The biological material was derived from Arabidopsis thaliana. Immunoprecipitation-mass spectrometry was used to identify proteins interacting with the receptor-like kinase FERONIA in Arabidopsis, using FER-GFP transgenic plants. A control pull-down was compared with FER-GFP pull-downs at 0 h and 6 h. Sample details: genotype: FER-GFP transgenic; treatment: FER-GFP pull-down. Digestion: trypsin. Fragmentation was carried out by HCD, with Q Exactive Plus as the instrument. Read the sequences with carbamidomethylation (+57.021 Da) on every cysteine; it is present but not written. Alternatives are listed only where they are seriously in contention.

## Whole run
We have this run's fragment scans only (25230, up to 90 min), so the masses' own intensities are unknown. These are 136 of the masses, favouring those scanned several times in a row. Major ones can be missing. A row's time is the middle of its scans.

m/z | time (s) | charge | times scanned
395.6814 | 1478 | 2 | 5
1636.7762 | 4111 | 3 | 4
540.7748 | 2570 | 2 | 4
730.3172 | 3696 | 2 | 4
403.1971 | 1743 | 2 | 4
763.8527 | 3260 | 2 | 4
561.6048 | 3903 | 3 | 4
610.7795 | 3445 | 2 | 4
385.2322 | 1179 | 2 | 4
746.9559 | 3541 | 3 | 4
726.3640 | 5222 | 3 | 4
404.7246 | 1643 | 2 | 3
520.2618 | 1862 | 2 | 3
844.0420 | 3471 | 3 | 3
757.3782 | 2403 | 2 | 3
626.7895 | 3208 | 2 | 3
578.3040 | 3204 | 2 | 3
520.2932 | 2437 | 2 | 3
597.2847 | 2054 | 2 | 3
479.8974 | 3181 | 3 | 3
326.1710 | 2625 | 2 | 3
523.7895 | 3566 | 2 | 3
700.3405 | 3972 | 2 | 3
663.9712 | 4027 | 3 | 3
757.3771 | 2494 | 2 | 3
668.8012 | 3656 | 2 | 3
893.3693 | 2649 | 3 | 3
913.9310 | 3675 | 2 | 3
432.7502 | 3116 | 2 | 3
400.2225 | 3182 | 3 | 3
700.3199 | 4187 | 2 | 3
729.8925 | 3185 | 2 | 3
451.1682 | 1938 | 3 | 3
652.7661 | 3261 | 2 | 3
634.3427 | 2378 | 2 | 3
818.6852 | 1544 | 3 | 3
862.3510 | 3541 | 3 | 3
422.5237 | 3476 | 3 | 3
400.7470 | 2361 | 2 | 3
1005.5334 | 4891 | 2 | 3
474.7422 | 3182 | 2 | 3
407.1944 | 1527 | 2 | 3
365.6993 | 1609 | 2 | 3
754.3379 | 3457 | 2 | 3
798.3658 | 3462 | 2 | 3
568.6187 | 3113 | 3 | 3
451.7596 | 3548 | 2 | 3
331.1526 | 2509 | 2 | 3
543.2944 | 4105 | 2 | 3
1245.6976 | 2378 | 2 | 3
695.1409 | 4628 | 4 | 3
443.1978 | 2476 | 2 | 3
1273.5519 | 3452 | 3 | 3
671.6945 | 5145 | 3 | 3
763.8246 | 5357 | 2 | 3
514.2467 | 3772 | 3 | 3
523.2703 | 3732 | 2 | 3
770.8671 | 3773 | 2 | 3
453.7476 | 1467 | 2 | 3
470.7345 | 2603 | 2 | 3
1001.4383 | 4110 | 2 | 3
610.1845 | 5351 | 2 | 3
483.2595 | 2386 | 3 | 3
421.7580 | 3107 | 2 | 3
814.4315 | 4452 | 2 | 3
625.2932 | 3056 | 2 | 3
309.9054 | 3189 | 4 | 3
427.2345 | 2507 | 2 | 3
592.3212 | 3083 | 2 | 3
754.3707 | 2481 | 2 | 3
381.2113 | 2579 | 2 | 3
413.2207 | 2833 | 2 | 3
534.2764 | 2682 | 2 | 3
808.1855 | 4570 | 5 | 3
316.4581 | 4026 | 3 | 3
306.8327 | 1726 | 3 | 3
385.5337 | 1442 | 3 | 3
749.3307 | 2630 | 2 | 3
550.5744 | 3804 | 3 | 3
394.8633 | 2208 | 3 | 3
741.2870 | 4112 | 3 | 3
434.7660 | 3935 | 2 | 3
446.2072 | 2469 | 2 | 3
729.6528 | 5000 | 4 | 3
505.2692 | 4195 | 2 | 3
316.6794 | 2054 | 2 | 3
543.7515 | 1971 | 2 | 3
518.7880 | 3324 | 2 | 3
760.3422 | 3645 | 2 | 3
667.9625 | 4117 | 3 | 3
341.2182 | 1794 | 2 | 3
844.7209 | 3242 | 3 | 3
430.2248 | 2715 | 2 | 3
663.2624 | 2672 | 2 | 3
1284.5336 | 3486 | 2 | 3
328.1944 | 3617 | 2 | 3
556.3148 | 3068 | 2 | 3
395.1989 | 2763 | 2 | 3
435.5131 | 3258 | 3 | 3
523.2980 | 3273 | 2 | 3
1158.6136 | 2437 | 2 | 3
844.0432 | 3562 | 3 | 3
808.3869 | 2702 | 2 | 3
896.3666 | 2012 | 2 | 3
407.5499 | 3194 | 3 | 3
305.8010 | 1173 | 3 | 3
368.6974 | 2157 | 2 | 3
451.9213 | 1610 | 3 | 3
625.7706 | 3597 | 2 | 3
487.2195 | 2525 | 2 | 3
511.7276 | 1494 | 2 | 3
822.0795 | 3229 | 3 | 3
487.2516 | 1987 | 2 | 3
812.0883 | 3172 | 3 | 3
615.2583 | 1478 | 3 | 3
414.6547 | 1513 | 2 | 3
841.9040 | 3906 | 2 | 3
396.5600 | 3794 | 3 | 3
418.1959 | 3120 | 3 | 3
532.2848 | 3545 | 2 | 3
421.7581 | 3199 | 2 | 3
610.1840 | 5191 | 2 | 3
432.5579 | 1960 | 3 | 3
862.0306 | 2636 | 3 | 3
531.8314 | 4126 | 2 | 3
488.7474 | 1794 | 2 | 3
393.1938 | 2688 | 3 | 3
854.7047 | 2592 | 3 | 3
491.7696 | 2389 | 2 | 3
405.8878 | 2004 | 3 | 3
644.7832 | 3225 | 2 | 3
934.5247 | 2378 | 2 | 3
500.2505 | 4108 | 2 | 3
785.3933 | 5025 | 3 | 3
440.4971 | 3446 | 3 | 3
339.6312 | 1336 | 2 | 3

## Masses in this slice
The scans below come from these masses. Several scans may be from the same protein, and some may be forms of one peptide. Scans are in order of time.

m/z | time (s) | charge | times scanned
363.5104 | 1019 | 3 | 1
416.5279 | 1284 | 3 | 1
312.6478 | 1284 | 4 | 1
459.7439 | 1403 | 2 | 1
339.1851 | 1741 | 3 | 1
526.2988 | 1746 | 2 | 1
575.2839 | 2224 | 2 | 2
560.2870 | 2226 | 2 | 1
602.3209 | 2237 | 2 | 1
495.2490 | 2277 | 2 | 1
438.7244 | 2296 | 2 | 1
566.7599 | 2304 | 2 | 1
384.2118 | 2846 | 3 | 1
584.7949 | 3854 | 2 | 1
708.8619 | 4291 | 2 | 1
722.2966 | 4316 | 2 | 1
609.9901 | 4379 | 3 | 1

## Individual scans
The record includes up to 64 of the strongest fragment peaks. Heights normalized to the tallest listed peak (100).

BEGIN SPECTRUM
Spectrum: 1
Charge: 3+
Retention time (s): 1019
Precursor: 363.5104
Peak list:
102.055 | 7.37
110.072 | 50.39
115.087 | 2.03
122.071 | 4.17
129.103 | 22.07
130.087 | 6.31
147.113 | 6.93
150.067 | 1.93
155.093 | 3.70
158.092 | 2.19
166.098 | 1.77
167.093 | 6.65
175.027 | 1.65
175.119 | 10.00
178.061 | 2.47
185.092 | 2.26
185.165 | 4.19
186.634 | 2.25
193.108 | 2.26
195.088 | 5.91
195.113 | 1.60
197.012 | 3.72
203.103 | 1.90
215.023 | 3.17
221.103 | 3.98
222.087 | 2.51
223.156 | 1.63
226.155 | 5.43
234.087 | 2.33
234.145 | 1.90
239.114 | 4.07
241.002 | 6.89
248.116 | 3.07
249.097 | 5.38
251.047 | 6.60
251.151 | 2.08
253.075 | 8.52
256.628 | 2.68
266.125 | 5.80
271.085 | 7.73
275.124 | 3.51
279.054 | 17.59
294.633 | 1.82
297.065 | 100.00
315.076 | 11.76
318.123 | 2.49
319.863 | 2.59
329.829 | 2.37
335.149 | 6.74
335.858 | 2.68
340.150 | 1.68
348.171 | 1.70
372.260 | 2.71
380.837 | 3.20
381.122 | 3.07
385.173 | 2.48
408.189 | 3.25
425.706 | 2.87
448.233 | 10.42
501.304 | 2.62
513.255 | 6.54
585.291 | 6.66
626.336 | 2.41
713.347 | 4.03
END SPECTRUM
Explained peaks: 110.072 [immonium H]; 158.092 [y1-NH3]; 175.119 [y1]; 221.103 [b2-H2O]; 239.114 [b2]; 318.123 [y2-NH3]; 329.829 [y7³⁺]; 335.149 [y2]; 425.706 [y6²⁺]; 448.233 [y3]; 585.291 [y4]; 713.347 [y5]
Peptide call: THHQHLCR (almost certain, 99%)

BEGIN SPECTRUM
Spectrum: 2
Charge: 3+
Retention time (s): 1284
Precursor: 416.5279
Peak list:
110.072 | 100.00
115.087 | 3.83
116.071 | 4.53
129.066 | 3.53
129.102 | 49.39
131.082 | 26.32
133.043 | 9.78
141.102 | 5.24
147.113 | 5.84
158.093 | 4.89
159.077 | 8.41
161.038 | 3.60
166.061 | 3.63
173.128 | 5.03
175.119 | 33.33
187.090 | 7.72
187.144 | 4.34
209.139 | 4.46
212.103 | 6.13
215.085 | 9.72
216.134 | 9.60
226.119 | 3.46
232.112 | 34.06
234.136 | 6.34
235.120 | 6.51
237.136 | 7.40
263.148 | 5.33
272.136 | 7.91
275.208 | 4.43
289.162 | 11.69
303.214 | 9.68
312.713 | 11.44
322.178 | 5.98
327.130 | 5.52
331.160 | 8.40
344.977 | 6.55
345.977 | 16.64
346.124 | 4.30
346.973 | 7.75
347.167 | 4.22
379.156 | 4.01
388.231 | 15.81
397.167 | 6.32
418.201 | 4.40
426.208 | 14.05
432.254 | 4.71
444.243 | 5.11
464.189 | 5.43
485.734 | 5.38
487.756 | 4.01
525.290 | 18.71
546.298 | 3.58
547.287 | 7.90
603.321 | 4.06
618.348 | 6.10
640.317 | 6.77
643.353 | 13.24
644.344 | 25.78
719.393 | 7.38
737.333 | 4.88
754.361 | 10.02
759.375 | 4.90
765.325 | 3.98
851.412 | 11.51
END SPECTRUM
Explained peaks: 110.072 [immonium H]; 133.043 [a1]; 158.093 [y1-NH3]; 175.119 [y1]; 209.139 [int VH-CO]; 212.103 [int PN]; 232.112 [a2]; 235.120 [int HP]; 237.136 [int VH]; 263.148 [y4²⁺]; 272.136 [y2-NH3]; 289.162 [y2]; 327.130 [int PND]; 379.156 [b3-H2O]; 388.231 [y3]; 397.167 [b3]; 426.208 [y7²⁺]; 464.189 [int HPND]; 485.734 [y8-H2O²⁺]; 525.290 [y4]; 640.317 [y5]; 737.333 [y6-NH3]; 754.361 [y6]; 851.412 [y7]
Peptide call: CVHPNDHVNR (almost certain, 99%)

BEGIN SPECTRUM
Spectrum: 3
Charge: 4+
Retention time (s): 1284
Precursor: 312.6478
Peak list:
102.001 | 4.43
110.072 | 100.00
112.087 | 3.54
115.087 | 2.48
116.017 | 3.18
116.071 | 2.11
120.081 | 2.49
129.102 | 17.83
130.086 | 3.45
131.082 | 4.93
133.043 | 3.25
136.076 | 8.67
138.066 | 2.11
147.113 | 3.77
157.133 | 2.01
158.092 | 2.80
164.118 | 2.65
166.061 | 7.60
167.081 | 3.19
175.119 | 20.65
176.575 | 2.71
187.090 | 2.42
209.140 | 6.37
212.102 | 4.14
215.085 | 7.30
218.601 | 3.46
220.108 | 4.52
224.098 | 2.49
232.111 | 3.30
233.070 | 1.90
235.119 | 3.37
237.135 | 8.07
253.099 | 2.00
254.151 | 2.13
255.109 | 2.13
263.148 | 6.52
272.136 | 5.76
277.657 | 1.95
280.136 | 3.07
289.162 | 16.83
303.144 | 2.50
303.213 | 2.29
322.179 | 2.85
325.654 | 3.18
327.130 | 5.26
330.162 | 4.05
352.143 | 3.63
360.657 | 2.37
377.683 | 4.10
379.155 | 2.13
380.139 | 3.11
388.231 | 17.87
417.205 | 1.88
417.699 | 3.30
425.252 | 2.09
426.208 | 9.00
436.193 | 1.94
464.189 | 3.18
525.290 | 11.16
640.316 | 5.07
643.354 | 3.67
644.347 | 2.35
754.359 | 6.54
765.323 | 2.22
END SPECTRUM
Same neutral mass as scan 2, at another charge and at about the same time. Shared peaks include that scan's y1, y2, y3, y4, y4²⁺, y5, y6 and y7²⁺.
Explained peaks: 110.072 [immonium H]; 112.087 [immonium R-NH3]; 133.043 [a1]; 158.092 [y1-NH3]; 175.119 [y1]; 209.140 [int VH-CO]; 212.102 [int PN]; 232.111 [a2]; 235.119 [int HP]; 237.135 [int VH]; 263.148 [y4²⁺]; 272.136 [y2-NH3]; 289.162 [y2]; 327.130 [int PND]; 330.162 [y8³⁺]; 377.683 [y6²⁺]; 379.155 [b3-H2O]; 388.231 [y3]; 417.205 [y7-H2O²⁺]; 417.699 [y7-NH3²⁺]; 426.208 [y7²⁺]; 464.189 [int HPND]; 525.290 [y4]; 640.316 [y5]; 754.359 [y6]
Peptide call: CVHPNDHVNR (almost certain, 99%)

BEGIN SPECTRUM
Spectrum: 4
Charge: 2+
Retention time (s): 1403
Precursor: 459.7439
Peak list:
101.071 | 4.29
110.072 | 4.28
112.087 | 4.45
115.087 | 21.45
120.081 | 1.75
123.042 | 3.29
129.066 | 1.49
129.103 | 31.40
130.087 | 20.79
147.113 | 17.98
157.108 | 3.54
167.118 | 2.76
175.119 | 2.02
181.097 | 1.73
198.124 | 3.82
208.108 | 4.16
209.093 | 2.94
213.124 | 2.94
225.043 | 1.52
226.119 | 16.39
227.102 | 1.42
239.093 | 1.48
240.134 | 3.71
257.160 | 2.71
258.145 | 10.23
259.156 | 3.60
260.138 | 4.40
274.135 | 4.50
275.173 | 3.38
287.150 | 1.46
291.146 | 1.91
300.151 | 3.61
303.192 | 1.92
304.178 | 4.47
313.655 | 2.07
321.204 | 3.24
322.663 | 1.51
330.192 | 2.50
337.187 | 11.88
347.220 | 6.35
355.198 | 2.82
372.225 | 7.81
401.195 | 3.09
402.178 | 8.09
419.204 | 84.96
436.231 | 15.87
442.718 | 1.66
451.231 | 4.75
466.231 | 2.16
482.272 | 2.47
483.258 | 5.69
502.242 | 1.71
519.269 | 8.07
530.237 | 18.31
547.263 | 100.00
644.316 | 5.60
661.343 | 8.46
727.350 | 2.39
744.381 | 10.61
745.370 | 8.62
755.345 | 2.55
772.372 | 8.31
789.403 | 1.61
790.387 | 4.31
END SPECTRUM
Explained peaks: 101.071 [immonium Q]; 112.087 [immonium R-NH3]; 120.081 [immonium F]; 129.103 [y1-H2O]; 130.087 [y1-NH3]; 147.113 [y1]; 198.124 [int QP-CO]; 226.119 [int QP]; 257.160 [y2-H2O]; 258.145 [y2-NH3]; 274.135 [b4²⁺]; 275.173 [y2]; 287.150 [b2-NH3]; 304.178 [b2]; 313.655 [b5-H2O²⁺]; 322.663 [b5²⁺]; 355.198 [y3-NH3]; 372.225 [y3]; 401.195 [b3-H2O]; 402.178 [b3-NH3]; 419.204 [b3]; 451.231 [precursor-NH3²⁺]; 482.272 [y4-H2O]; 483.258 [y4-NH3]; 519.269 [a4]; 530.237 [b4-NH3]; 547.263 [b4]; 644.316 [b5]; 744.381 [a6]; 755.345 [b6-NH3]; 772.372 [b6]
Peptide call: RFDQPQK (almost certain, 99%)

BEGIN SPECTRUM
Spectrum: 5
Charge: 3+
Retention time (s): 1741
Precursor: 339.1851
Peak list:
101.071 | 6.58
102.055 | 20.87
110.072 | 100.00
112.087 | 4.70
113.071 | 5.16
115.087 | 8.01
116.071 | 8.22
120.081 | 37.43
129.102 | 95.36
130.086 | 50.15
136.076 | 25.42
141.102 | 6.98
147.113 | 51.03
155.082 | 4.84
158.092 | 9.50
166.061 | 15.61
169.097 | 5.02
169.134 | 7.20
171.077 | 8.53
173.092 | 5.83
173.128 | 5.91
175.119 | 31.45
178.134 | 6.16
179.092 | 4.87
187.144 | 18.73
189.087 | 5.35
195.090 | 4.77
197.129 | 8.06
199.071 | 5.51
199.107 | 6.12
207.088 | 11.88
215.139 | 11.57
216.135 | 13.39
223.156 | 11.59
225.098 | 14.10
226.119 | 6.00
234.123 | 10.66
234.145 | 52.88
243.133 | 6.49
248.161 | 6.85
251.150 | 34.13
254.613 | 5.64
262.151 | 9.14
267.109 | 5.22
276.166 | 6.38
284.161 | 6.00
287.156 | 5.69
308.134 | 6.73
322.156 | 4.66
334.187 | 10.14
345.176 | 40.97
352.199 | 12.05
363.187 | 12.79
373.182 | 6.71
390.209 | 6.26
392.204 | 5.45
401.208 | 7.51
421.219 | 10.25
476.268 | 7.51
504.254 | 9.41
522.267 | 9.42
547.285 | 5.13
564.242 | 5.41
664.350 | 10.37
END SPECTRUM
Explained peaks: 102.055 [immonium E]; 110.072 [immonium H]; 129.102 [y1-H2O]; 130.086 [y1-NH3]; 147.113 [y1]; 171.077 [int ST-H2O]; 173.092 [y3-H2O²⁺]; 187.144 [a2]; 189.087 [int ST]; 197.129 [b2-H2O]; 207.088 [int HS-H2O]; 215.139 [b2]; 216.135 [y2-H2O]; 223.156 [int LH-CO]; 225.098 [int HS]; 234.145 [y2]; 243.133 [int LE]; 251.150 [int LH]; 334.187 [b3-H2O]; 345.176 [y3-H2O]; 352.199 [b3]; 363.187 [y3]; 392.204 [y7-H2O²⁺]; 401.208 [y7²⁺]; 421.219 [b4-H2O]; 476.268 [y4]; 522.267 [b5-H2O]; 664.350 [y6]
Peptide call: TLHSTLESK (almost certain, 99%)

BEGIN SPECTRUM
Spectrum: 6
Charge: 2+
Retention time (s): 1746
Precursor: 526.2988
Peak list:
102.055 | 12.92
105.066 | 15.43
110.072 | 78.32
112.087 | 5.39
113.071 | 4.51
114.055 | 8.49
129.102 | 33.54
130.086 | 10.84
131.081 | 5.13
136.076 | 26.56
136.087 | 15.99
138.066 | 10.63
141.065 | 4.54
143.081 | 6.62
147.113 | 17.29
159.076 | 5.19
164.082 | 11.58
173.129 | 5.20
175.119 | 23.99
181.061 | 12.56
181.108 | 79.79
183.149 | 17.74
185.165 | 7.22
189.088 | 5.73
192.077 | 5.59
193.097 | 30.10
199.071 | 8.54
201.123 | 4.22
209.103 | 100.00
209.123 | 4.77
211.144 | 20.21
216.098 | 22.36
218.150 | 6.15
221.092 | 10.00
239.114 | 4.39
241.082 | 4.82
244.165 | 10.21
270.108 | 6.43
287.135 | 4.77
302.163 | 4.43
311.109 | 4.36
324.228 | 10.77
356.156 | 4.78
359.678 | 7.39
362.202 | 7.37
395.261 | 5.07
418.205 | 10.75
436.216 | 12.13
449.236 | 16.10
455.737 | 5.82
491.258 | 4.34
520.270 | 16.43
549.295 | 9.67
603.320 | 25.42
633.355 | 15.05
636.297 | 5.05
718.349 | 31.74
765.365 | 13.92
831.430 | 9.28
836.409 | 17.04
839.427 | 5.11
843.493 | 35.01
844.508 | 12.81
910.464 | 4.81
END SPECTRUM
Explained peaks: 110.072 [immonium H]; 129.102 [y1-H2O]; 130.086 [y1-NH3]; 131.081 [int AS-CO]; 141.065 [int AS-H2O]; 147.113 [y1]; 159.076 [int AS]; 181.108 [a2]; 183.149 [int PI-CO]; 201.123 [y2-NH3]; 209.103 [b2]; 211.144 [int PI]; 216.098 [int ASG]; 218.150 [y2]; 324.228 [int PII]; 362.202 [y4]; 449.236 [y5]; 520.270 [y6]; 633.355 [y7]; 843.493 [y9]
Peptide call: HAPIIASGSAK (almost certain, 99%)

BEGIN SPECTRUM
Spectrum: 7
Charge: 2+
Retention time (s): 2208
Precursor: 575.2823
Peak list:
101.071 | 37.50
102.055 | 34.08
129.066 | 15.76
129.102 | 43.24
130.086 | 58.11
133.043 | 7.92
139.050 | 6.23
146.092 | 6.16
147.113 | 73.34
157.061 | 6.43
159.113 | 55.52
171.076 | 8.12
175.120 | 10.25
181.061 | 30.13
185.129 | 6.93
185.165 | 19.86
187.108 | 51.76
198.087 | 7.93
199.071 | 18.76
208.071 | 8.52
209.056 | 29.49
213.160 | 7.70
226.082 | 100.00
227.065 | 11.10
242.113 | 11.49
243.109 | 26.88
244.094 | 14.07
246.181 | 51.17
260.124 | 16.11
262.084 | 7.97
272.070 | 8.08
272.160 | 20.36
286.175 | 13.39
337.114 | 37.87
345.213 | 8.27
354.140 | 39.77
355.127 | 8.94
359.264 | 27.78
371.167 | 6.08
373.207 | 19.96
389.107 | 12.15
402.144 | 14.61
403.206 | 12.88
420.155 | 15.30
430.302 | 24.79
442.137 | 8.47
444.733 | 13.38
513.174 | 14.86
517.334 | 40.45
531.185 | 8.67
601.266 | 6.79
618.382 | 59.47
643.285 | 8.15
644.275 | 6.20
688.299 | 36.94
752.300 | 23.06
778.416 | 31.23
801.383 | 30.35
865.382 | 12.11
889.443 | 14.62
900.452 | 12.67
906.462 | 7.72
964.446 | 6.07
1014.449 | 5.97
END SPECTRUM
Explained peaks: 101.071 [immonium Q]; 102.055 [a1]; 129.102 [y1-H2O]; 130.086 [y1-NH3]; 133.043 [immonium C(cam)]; 147.113 [y1]; 185.129 [int AL]; 185.165 [int LV-CO]; 213.160 [int LV]; 226.082 [b2-H2O]; 227.065 [b2-NH3]; 242.113 [int TSA-H2O]; 243.109 [int NQ]; 244.094 [b2]; 246.181 [y2]; 260.124 [int TSA]; 262.084 [int CT]; 272.160 [int SAL]; 354.140 [b3-H2O]; 355.127 [b3-NH3]; 359.264 [y3]; 373.207 [int TSAL]; 420.155 [int CTSA]; 430.302 [y4]; 444.733 [y8-H2O²⁺]; 517.334 [y5]; 618.382 [y6]; 778.416 [y7]; 889.443 [y8-NH3]
Peptide call: ENQCTSALVK (almost certain, 99%)

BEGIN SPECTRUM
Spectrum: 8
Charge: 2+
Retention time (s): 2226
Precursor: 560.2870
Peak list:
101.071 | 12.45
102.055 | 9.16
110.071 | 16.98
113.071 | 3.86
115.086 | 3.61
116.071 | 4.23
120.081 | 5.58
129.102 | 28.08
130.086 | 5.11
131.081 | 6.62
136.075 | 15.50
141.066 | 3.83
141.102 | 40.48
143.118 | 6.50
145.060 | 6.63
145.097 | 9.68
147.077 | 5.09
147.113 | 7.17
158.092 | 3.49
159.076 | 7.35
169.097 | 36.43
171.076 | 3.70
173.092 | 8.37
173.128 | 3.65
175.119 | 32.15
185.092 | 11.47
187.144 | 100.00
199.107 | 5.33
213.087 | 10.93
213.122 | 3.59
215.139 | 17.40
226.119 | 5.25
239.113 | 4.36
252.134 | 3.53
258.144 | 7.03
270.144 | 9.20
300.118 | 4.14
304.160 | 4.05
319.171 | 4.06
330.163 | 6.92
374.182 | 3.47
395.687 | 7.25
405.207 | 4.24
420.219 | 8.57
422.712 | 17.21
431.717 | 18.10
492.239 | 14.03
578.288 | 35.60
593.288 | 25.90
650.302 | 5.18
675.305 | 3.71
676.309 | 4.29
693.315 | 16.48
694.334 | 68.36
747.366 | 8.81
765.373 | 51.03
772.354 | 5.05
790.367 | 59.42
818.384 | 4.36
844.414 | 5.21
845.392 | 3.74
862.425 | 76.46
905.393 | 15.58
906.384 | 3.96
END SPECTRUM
Explained peaks: 102.055 [immonium E]; 145.060 [b2]; 158.092 [y1-NH3]; 175.119 [y1]; 252.134 [int PAT-H2O]; 258.144 [b3]; 270.144 [int PAT]; 304.160 [y2]; 374.182 [y7-H2O²⁺]; 405.207 [y3]; 422.712 [y8-H2O²⁺]; 431.717 [y8²⁺]; 492.239 [y4]; 593.288 [y5]; 694.334 [y6]; 747.366 [y7-H2O]; 765.373 [y7]; 844.414 [y8-H2O]; 845.392 [y8-NH3]; 862.425 [y8]
Peptide call: SGLPATTSTER (almost certain, 99%)

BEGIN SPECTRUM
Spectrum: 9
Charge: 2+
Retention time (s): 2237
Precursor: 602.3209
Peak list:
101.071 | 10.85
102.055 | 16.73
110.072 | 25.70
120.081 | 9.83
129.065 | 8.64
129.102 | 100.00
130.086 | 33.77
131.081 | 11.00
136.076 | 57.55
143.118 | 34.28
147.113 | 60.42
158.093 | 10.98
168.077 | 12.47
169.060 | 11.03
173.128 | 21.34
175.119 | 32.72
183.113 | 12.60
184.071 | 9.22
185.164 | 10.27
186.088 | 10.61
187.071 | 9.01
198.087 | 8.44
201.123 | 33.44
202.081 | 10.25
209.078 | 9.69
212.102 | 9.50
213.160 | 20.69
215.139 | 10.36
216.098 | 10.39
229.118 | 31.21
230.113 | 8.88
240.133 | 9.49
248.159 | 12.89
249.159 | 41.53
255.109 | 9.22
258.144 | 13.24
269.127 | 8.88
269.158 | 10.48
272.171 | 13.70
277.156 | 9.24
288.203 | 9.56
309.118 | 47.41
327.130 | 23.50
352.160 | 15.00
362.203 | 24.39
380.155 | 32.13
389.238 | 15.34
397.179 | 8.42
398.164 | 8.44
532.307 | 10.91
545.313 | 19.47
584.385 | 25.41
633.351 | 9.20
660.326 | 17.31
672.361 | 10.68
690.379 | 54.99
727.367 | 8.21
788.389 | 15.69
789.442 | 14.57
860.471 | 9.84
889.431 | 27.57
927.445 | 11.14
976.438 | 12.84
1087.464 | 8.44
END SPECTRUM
Explained peaks: 101.071 [a1]; 129.102 [y1-H2O]; 130.086 [y1-NH3]; 147.113 [y1]; 158.093 [a2]; 168.077 [b2-H2O]; 169.060 [b2-NH3]; 186.088 [b2]; 198.087 [int GGT-H2O]; 212.102 [int GTA-H2O]; 216.098 [int GGT]; 230.113 [int GTA]; 240.133 [int VGT-H2O]; 248.159 [y2]; 258.144 [int VGT]; 327.130 [b4-NH3]; 362.203 [y3]; 397.179 [b5-H2O]; 398.164 [b5-NH3]; 532.307 [y5]; 633.351 [y6]; 672.361 [y7-H2O]; 690.379 [y7]; 789.442 [y8]; 860.471 [y9]
Peptide call: QGGTAVGTGLNTK (almost certain, 99%)

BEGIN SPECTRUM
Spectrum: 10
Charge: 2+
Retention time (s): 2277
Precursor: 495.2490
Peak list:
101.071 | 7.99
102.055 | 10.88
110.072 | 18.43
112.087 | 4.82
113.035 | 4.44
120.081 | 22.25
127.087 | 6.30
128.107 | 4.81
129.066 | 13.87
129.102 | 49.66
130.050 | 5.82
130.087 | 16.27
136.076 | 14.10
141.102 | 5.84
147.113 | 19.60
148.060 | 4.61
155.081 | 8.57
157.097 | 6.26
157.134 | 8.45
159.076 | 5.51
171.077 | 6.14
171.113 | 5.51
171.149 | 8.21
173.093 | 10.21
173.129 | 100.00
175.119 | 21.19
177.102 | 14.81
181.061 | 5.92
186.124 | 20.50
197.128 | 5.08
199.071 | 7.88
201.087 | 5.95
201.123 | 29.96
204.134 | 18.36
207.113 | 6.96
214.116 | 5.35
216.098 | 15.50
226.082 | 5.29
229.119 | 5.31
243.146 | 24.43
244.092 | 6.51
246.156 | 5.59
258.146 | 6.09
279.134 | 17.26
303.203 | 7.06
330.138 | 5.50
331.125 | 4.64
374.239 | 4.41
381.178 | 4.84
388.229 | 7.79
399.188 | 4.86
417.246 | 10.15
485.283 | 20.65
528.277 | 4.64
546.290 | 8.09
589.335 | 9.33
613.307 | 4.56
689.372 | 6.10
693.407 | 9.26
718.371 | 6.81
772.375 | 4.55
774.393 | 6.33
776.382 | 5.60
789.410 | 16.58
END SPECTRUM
Explained peaks: 102.055 [immonium E]; 129.102 [y1-H2O]; 130.087 [y1-NH3]; 147.113 [y1]; 186.124 [y2-H2O]; 199.071 [b2-NH3]; 204.134 [y2]; 216.098 [b2]; 303.203 [y3]; 331.125 [b3]; 417.246 [y4]; 528.277 [y5-H2O]; 546.290 [y5]; 774.393 [y7]
Peptide call: TNDLENVGK (almost certain, 99%)

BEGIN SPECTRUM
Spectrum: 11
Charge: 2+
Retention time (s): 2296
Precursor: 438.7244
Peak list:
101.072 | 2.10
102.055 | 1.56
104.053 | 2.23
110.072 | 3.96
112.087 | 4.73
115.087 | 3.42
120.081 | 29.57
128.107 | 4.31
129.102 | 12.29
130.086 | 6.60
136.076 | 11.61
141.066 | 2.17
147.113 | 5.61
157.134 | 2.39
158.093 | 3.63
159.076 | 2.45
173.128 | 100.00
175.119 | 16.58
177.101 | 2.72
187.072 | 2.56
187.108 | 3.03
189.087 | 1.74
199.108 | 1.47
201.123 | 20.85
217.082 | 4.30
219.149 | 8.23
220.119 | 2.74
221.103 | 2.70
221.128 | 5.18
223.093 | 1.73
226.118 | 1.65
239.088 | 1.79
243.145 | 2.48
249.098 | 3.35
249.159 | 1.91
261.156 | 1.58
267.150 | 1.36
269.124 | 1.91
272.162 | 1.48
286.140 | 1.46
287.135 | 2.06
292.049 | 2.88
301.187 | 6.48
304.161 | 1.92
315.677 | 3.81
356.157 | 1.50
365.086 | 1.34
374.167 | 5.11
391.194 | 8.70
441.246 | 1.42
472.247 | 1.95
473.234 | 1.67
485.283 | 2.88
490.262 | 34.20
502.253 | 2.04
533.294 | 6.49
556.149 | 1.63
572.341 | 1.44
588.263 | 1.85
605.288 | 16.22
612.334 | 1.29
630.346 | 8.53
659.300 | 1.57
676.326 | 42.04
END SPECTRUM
Explained peaks: 102.055 [immonium E]; 112.087 [immonium R-NH3]; 158.093 [y1-NH3]; 159.076 [int AD-CO]; 173.128 [a2]; 175.119 [y1]; 187.072 [int AD]; 187.108 [int VS]; 189.087 [int SE-CO]; 201.123 [b2]; 217.082 [int SE]; 272.162 [b3]; 286.140 [int ADV]; 287.135 [y2-NH3]; 304.161 [y2]; 374.167 [y3-NH3]; 391.194 [y3]; 472.247 [y4-H2O]; 473.234 [y4-NH3]; 490.262 [y4]; 588.263 [y5-NH3]; 605.288 [y5]; 659.300 [y6-NH3]; 676.326 [y6]
Peptide call: SLADVSER (almost certain, 99%)

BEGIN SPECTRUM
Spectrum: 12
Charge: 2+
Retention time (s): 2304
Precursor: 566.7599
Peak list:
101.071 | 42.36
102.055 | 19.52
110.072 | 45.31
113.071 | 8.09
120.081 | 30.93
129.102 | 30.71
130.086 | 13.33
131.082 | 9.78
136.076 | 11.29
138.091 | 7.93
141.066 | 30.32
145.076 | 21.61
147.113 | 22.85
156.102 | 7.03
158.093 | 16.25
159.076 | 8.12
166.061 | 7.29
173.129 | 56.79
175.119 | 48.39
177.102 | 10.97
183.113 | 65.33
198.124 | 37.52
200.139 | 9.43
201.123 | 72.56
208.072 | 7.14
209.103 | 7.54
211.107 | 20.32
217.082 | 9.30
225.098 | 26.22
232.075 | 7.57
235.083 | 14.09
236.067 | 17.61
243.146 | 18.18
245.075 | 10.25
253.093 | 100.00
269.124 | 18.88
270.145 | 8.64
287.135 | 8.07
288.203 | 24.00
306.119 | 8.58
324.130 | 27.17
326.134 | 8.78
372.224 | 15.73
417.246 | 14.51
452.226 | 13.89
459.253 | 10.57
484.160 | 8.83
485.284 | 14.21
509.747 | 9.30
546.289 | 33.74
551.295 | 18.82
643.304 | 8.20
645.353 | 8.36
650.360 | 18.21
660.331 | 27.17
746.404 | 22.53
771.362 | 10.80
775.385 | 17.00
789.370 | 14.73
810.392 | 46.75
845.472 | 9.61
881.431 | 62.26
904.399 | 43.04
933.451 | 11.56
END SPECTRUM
Explained peaks: 102.055 [a1]; 158.093 [y1-NH3]; 175.119 [y1]; 201.123 [a2]; 211.107 [b2-H2O]; 288.203 [y2]; 326.134 [b3-H2O]; 417.246 [y3]; 546.289 [y4]; 643.304 [y5-NH3]; 660.331 [y5]; 771.362 [y6-H2O]; 789.370 [y6]; 904.399 [y7]
Peptide call: EVDENEELR (almost certain, 99%)

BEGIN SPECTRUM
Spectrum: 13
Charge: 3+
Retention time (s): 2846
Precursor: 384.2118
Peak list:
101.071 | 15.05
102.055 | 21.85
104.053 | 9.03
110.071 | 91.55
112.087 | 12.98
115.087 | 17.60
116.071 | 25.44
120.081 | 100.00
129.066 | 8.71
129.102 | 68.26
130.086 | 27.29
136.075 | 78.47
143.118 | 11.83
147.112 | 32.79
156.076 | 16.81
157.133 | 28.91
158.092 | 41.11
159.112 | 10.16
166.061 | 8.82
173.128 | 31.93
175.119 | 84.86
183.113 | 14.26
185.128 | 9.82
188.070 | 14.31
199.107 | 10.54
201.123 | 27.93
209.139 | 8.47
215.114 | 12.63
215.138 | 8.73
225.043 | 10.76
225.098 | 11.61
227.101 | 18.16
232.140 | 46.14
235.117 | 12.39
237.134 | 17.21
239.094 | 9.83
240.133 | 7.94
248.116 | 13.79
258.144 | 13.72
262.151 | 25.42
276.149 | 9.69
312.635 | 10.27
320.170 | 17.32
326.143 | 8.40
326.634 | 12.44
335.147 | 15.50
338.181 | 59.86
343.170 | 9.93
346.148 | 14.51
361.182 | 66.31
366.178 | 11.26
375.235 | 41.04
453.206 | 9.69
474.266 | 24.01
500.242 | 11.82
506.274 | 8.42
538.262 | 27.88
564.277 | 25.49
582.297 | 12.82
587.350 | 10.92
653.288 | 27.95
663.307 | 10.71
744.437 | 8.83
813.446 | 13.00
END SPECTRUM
Explained peaks: 102.055 [immonium E]; 110.071 [immonium H]; 112.087 [immonium R-NH3]; 158.092 [y1-NH3]; 173.128 [a2]; 175.119 [y1]; 183.113 [b2-H2O]; 201.123 [b2]; 215.114 [y2-NH3]; 232.140 [y2]; 320.170 [b3-H2O]; 338.181 [b3]; 343.170 [y3-H2O]; 361.182 [y3]; 474.266 [y4]; 564.277 [b5]; 587.350 [y5]; 813.446 [y7]
Peptide call: TVHPEIIEGR (almost certain, 99%)

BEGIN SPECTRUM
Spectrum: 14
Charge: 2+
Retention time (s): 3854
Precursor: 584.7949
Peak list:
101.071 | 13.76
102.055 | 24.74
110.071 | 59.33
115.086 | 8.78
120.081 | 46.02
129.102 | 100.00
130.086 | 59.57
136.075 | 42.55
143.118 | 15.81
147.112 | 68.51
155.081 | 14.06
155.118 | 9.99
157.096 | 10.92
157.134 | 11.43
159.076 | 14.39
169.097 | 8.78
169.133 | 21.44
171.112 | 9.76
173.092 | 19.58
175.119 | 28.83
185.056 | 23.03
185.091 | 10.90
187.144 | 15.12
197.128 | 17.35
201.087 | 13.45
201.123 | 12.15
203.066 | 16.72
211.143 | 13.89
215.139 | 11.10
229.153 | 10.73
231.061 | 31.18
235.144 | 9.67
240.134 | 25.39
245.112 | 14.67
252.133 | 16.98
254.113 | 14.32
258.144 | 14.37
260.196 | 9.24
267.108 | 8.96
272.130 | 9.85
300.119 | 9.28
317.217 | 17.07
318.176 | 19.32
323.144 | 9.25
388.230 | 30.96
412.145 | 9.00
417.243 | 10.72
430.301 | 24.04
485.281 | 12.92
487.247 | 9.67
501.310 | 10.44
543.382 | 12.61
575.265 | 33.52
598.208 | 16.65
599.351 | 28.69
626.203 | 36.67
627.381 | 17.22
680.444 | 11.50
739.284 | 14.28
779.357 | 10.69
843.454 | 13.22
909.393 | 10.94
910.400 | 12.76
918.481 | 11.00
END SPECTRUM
Explained peaks: 102.055 [immonium E]; 110.071 [immonium H]; 129.102 [y1-H2O]; 130.086 [y1-NH3]; 147.112 [y1]; 203.066 [a2]; 231.061 [b2]; 260.196 [y2]; 317.217 [y3]; 430.301 [y4]; 543.382 [y5]; 598.208 [a5]; 626.203 [b5]; 680.444 [y6]; 739.284 [b6]; 909.393 [b8]
Peptide call: DDEEHILGIK (almost certain, 99%)

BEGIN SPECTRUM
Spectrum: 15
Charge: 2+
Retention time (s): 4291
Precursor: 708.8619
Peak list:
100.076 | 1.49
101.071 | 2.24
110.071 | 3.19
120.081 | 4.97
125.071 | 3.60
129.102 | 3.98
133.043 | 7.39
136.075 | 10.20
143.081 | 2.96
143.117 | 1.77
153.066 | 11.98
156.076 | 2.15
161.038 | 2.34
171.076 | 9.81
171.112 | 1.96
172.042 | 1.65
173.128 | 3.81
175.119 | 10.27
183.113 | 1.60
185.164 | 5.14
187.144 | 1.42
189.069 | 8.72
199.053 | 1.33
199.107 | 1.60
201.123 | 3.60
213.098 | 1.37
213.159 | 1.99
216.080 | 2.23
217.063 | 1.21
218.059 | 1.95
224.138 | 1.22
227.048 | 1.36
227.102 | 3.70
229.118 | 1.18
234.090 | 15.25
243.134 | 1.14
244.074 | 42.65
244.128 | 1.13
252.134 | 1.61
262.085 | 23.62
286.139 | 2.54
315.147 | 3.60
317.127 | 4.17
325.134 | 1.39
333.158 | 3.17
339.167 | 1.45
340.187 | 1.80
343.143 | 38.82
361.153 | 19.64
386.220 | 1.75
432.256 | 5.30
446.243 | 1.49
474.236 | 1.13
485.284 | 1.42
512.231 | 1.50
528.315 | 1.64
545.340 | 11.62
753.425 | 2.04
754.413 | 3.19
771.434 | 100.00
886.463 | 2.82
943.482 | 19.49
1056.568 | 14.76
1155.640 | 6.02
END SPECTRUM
Explained peaks: 133.043 [a1]; 143.117 [int IG-CO]; 171.112 [int IG]; 173.128 [int TV-CO]; 175.119 [y1]; 183.113 [int TV-H2O]; 185.164 [int VI-CO]; 199.107 [int PE-CO]; 201.123 [int TV]; 213.159 [int VI]; 227.102 [int PE]; 234.090 [a2]; 243.134 [int EI]; 244.074 [b2-H2O]; 262.085 [b2]; 286.139 [int IGD]; 333.158 [a3]; 340.187 [int PEI]; 343.143 [b3-H2O]; 361.153 [b3]; 386.220 [y7²⁺]; 432.256 [y4]; 446.243 [a4]; 474.236 [b4]; 528.315 [y5-NH3]; 545.340 [y5]; 753.425 [y7-H2O]; 754.413 [y7-NH3]; 771.434 [y7]; 886.463 [y8]; 943.482 [y9]; 1056.568 [y10]; 1155.640 [y11]
Peptide call: CTVIGDPEIGSLR (almost certain, 99%)

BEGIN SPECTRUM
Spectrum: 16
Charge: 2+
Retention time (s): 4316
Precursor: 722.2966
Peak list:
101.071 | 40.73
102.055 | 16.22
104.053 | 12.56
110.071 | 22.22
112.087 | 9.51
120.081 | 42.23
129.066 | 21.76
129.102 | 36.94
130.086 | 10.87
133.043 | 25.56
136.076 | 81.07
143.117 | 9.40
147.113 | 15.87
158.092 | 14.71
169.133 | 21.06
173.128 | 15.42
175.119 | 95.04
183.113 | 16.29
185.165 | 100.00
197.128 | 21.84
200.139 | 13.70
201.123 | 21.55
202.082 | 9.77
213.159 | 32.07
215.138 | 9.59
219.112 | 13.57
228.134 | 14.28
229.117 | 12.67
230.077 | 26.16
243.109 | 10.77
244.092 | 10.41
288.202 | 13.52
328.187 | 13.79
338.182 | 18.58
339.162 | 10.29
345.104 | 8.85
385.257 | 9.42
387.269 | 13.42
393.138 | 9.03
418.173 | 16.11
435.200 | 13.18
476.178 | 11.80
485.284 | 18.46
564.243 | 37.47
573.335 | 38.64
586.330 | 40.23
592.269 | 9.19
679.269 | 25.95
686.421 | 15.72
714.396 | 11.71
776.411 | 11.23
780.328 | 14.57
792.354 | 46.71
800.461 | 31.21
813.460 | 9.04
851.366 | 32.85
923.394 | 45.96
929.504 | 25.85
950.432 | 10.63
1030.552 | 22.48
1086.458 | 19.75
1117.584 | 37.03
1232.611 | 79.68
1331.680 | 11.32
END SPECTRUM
Explained peaks: 101.071 [a2]; 102.055 [immonium E]; 104.053 [immonium M]; 112.087 [immonium R-NH3]; 129.066 [b2]; 136.076 [immonium Y]; 158.092 [y1-NH3]; 175.119 [y1]; 243.109 [b3]; 393.138 [int NDY]; 418.173 [y3-NH3]; 435.200 [y3]; 564.243 [y4]; 679.269 [y5]; 792.354 [y6]; 923.394 [y7]; 1086.458 [y8]
Peptide call: GANDYMLDEMER (almost certain, 99%)

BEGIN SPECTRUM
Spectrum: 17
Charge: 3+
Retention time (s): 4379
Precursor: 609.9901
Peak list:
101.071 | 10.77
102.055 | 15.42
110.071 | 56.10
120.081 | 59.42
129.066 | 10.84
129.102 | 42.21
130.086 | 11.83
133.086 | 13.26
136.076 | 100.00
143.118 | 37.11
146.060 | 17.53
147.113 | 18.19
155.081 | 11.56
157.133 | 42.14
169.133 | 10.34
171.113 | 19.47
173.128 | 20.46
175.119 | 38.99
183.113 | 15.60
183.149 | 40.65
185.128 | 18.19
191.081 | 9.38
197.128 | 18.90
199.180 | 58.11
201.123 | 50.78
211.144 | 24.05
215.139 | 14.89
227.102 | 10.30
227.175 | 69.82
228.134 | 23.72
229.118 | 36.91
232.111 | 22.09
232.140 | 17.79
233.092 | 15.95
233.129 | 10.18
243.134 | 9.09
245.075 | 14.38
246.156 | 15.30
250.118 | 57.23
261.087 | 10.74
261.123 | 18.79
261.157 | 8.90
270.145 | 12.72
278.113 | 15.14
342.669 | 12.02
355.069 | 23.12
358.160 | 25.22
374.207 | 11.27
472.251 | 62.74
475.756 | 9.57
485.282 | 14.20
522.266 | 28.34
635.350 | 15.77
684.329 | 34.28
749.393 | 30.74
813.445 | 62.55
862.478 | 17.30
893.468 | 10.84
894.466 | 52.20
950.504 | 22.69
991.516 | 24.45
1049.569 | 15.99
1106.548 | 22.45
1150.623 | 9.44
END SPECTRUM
Compared with scan 13, the neutral mass is about 677.33 Da heavier. The peaks in common include that scan's y1, y2 and y7.
Explained peaks: 102.055 [immonium E]; 110.071 [immonium H]; 136.076 [immonium Y]; 175.119 [y1]; 232.140 [y2]; 250.118 [a2]; 261.087 [b2-NH3]; 278.113 [b2]; 475.756 [y8²⁺]; 813.445 [y7]; 950.504 [y8]; 1049.569 [y9]; 1150.623 [y10]
Peptide call: NYSSILTVHPEIIEGR (highly likely, 90%)

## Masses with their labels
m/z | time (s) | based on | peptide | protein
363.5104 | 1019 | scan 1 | THHQHLCR | PYL9
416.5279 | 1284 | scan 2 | CVHPNDHVNR | FUM1
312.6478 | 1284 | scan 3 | CVHPNDHVNR | FUM1
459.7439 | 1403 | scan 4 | RFDQPQK | PYL9 (or a close relative)
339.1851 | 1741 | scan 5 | TLHSTLESK | FUM1
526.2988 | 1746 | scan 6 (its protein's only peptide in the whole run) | HAPIIASGSAK | RAPTOR1 (or a close relative) (rests on one peptide)
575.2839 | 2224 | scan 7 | ENQCTSALVK | PYL9
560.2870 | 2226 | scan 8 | SGLPATTSTER | PYL9 (or a close relative)
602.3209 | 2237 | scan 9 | QGGTAVGTGLNTK | FUM1 (or a close relative)
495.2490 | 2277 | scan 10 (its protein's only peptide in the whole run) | TNDLENVGK | EMB86 (rests on one peptide)
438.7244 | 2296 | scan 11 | SLADVSER | PYL9
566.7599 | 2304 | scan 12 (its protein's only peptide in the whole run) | EVDENEELR | At1g53430 (or a close relative) (rests on one peptide)
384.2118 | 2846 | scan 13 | TVHPEIIEGR | PYL9
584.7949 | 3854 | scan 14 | DDEEHILGIK | PYL9
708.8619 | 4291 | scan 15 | CTVIGDPEIGSLR | PYL9
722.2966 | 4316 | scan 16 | GANDYMLDEMER | CCT1
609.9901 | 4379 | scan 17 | NYSSILTVHPEIIEGR | PYL9

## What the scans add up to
- Scans 1, 4, 7, 8, 11, 13, 14, 15 and 17: 9 peptides of Abscisic acid receptor PYL9 (PYL9, Q84MC7). These scans cover residues 23-40, 55-61, 69-81, 87-97, 102-111, 121-136 and 172-179 of its 187 residues. 2 of the peptides could also come from a close relative.
- Scans 2, 3, 5 and 9: 3 peptides of Fumarate hydratase 1, mitochondrial (FUM1, P93033). These scans cover residues 155-164, 194-202 and 255-267 of its 492 residues. 1 of the peptides could also come from a close relative.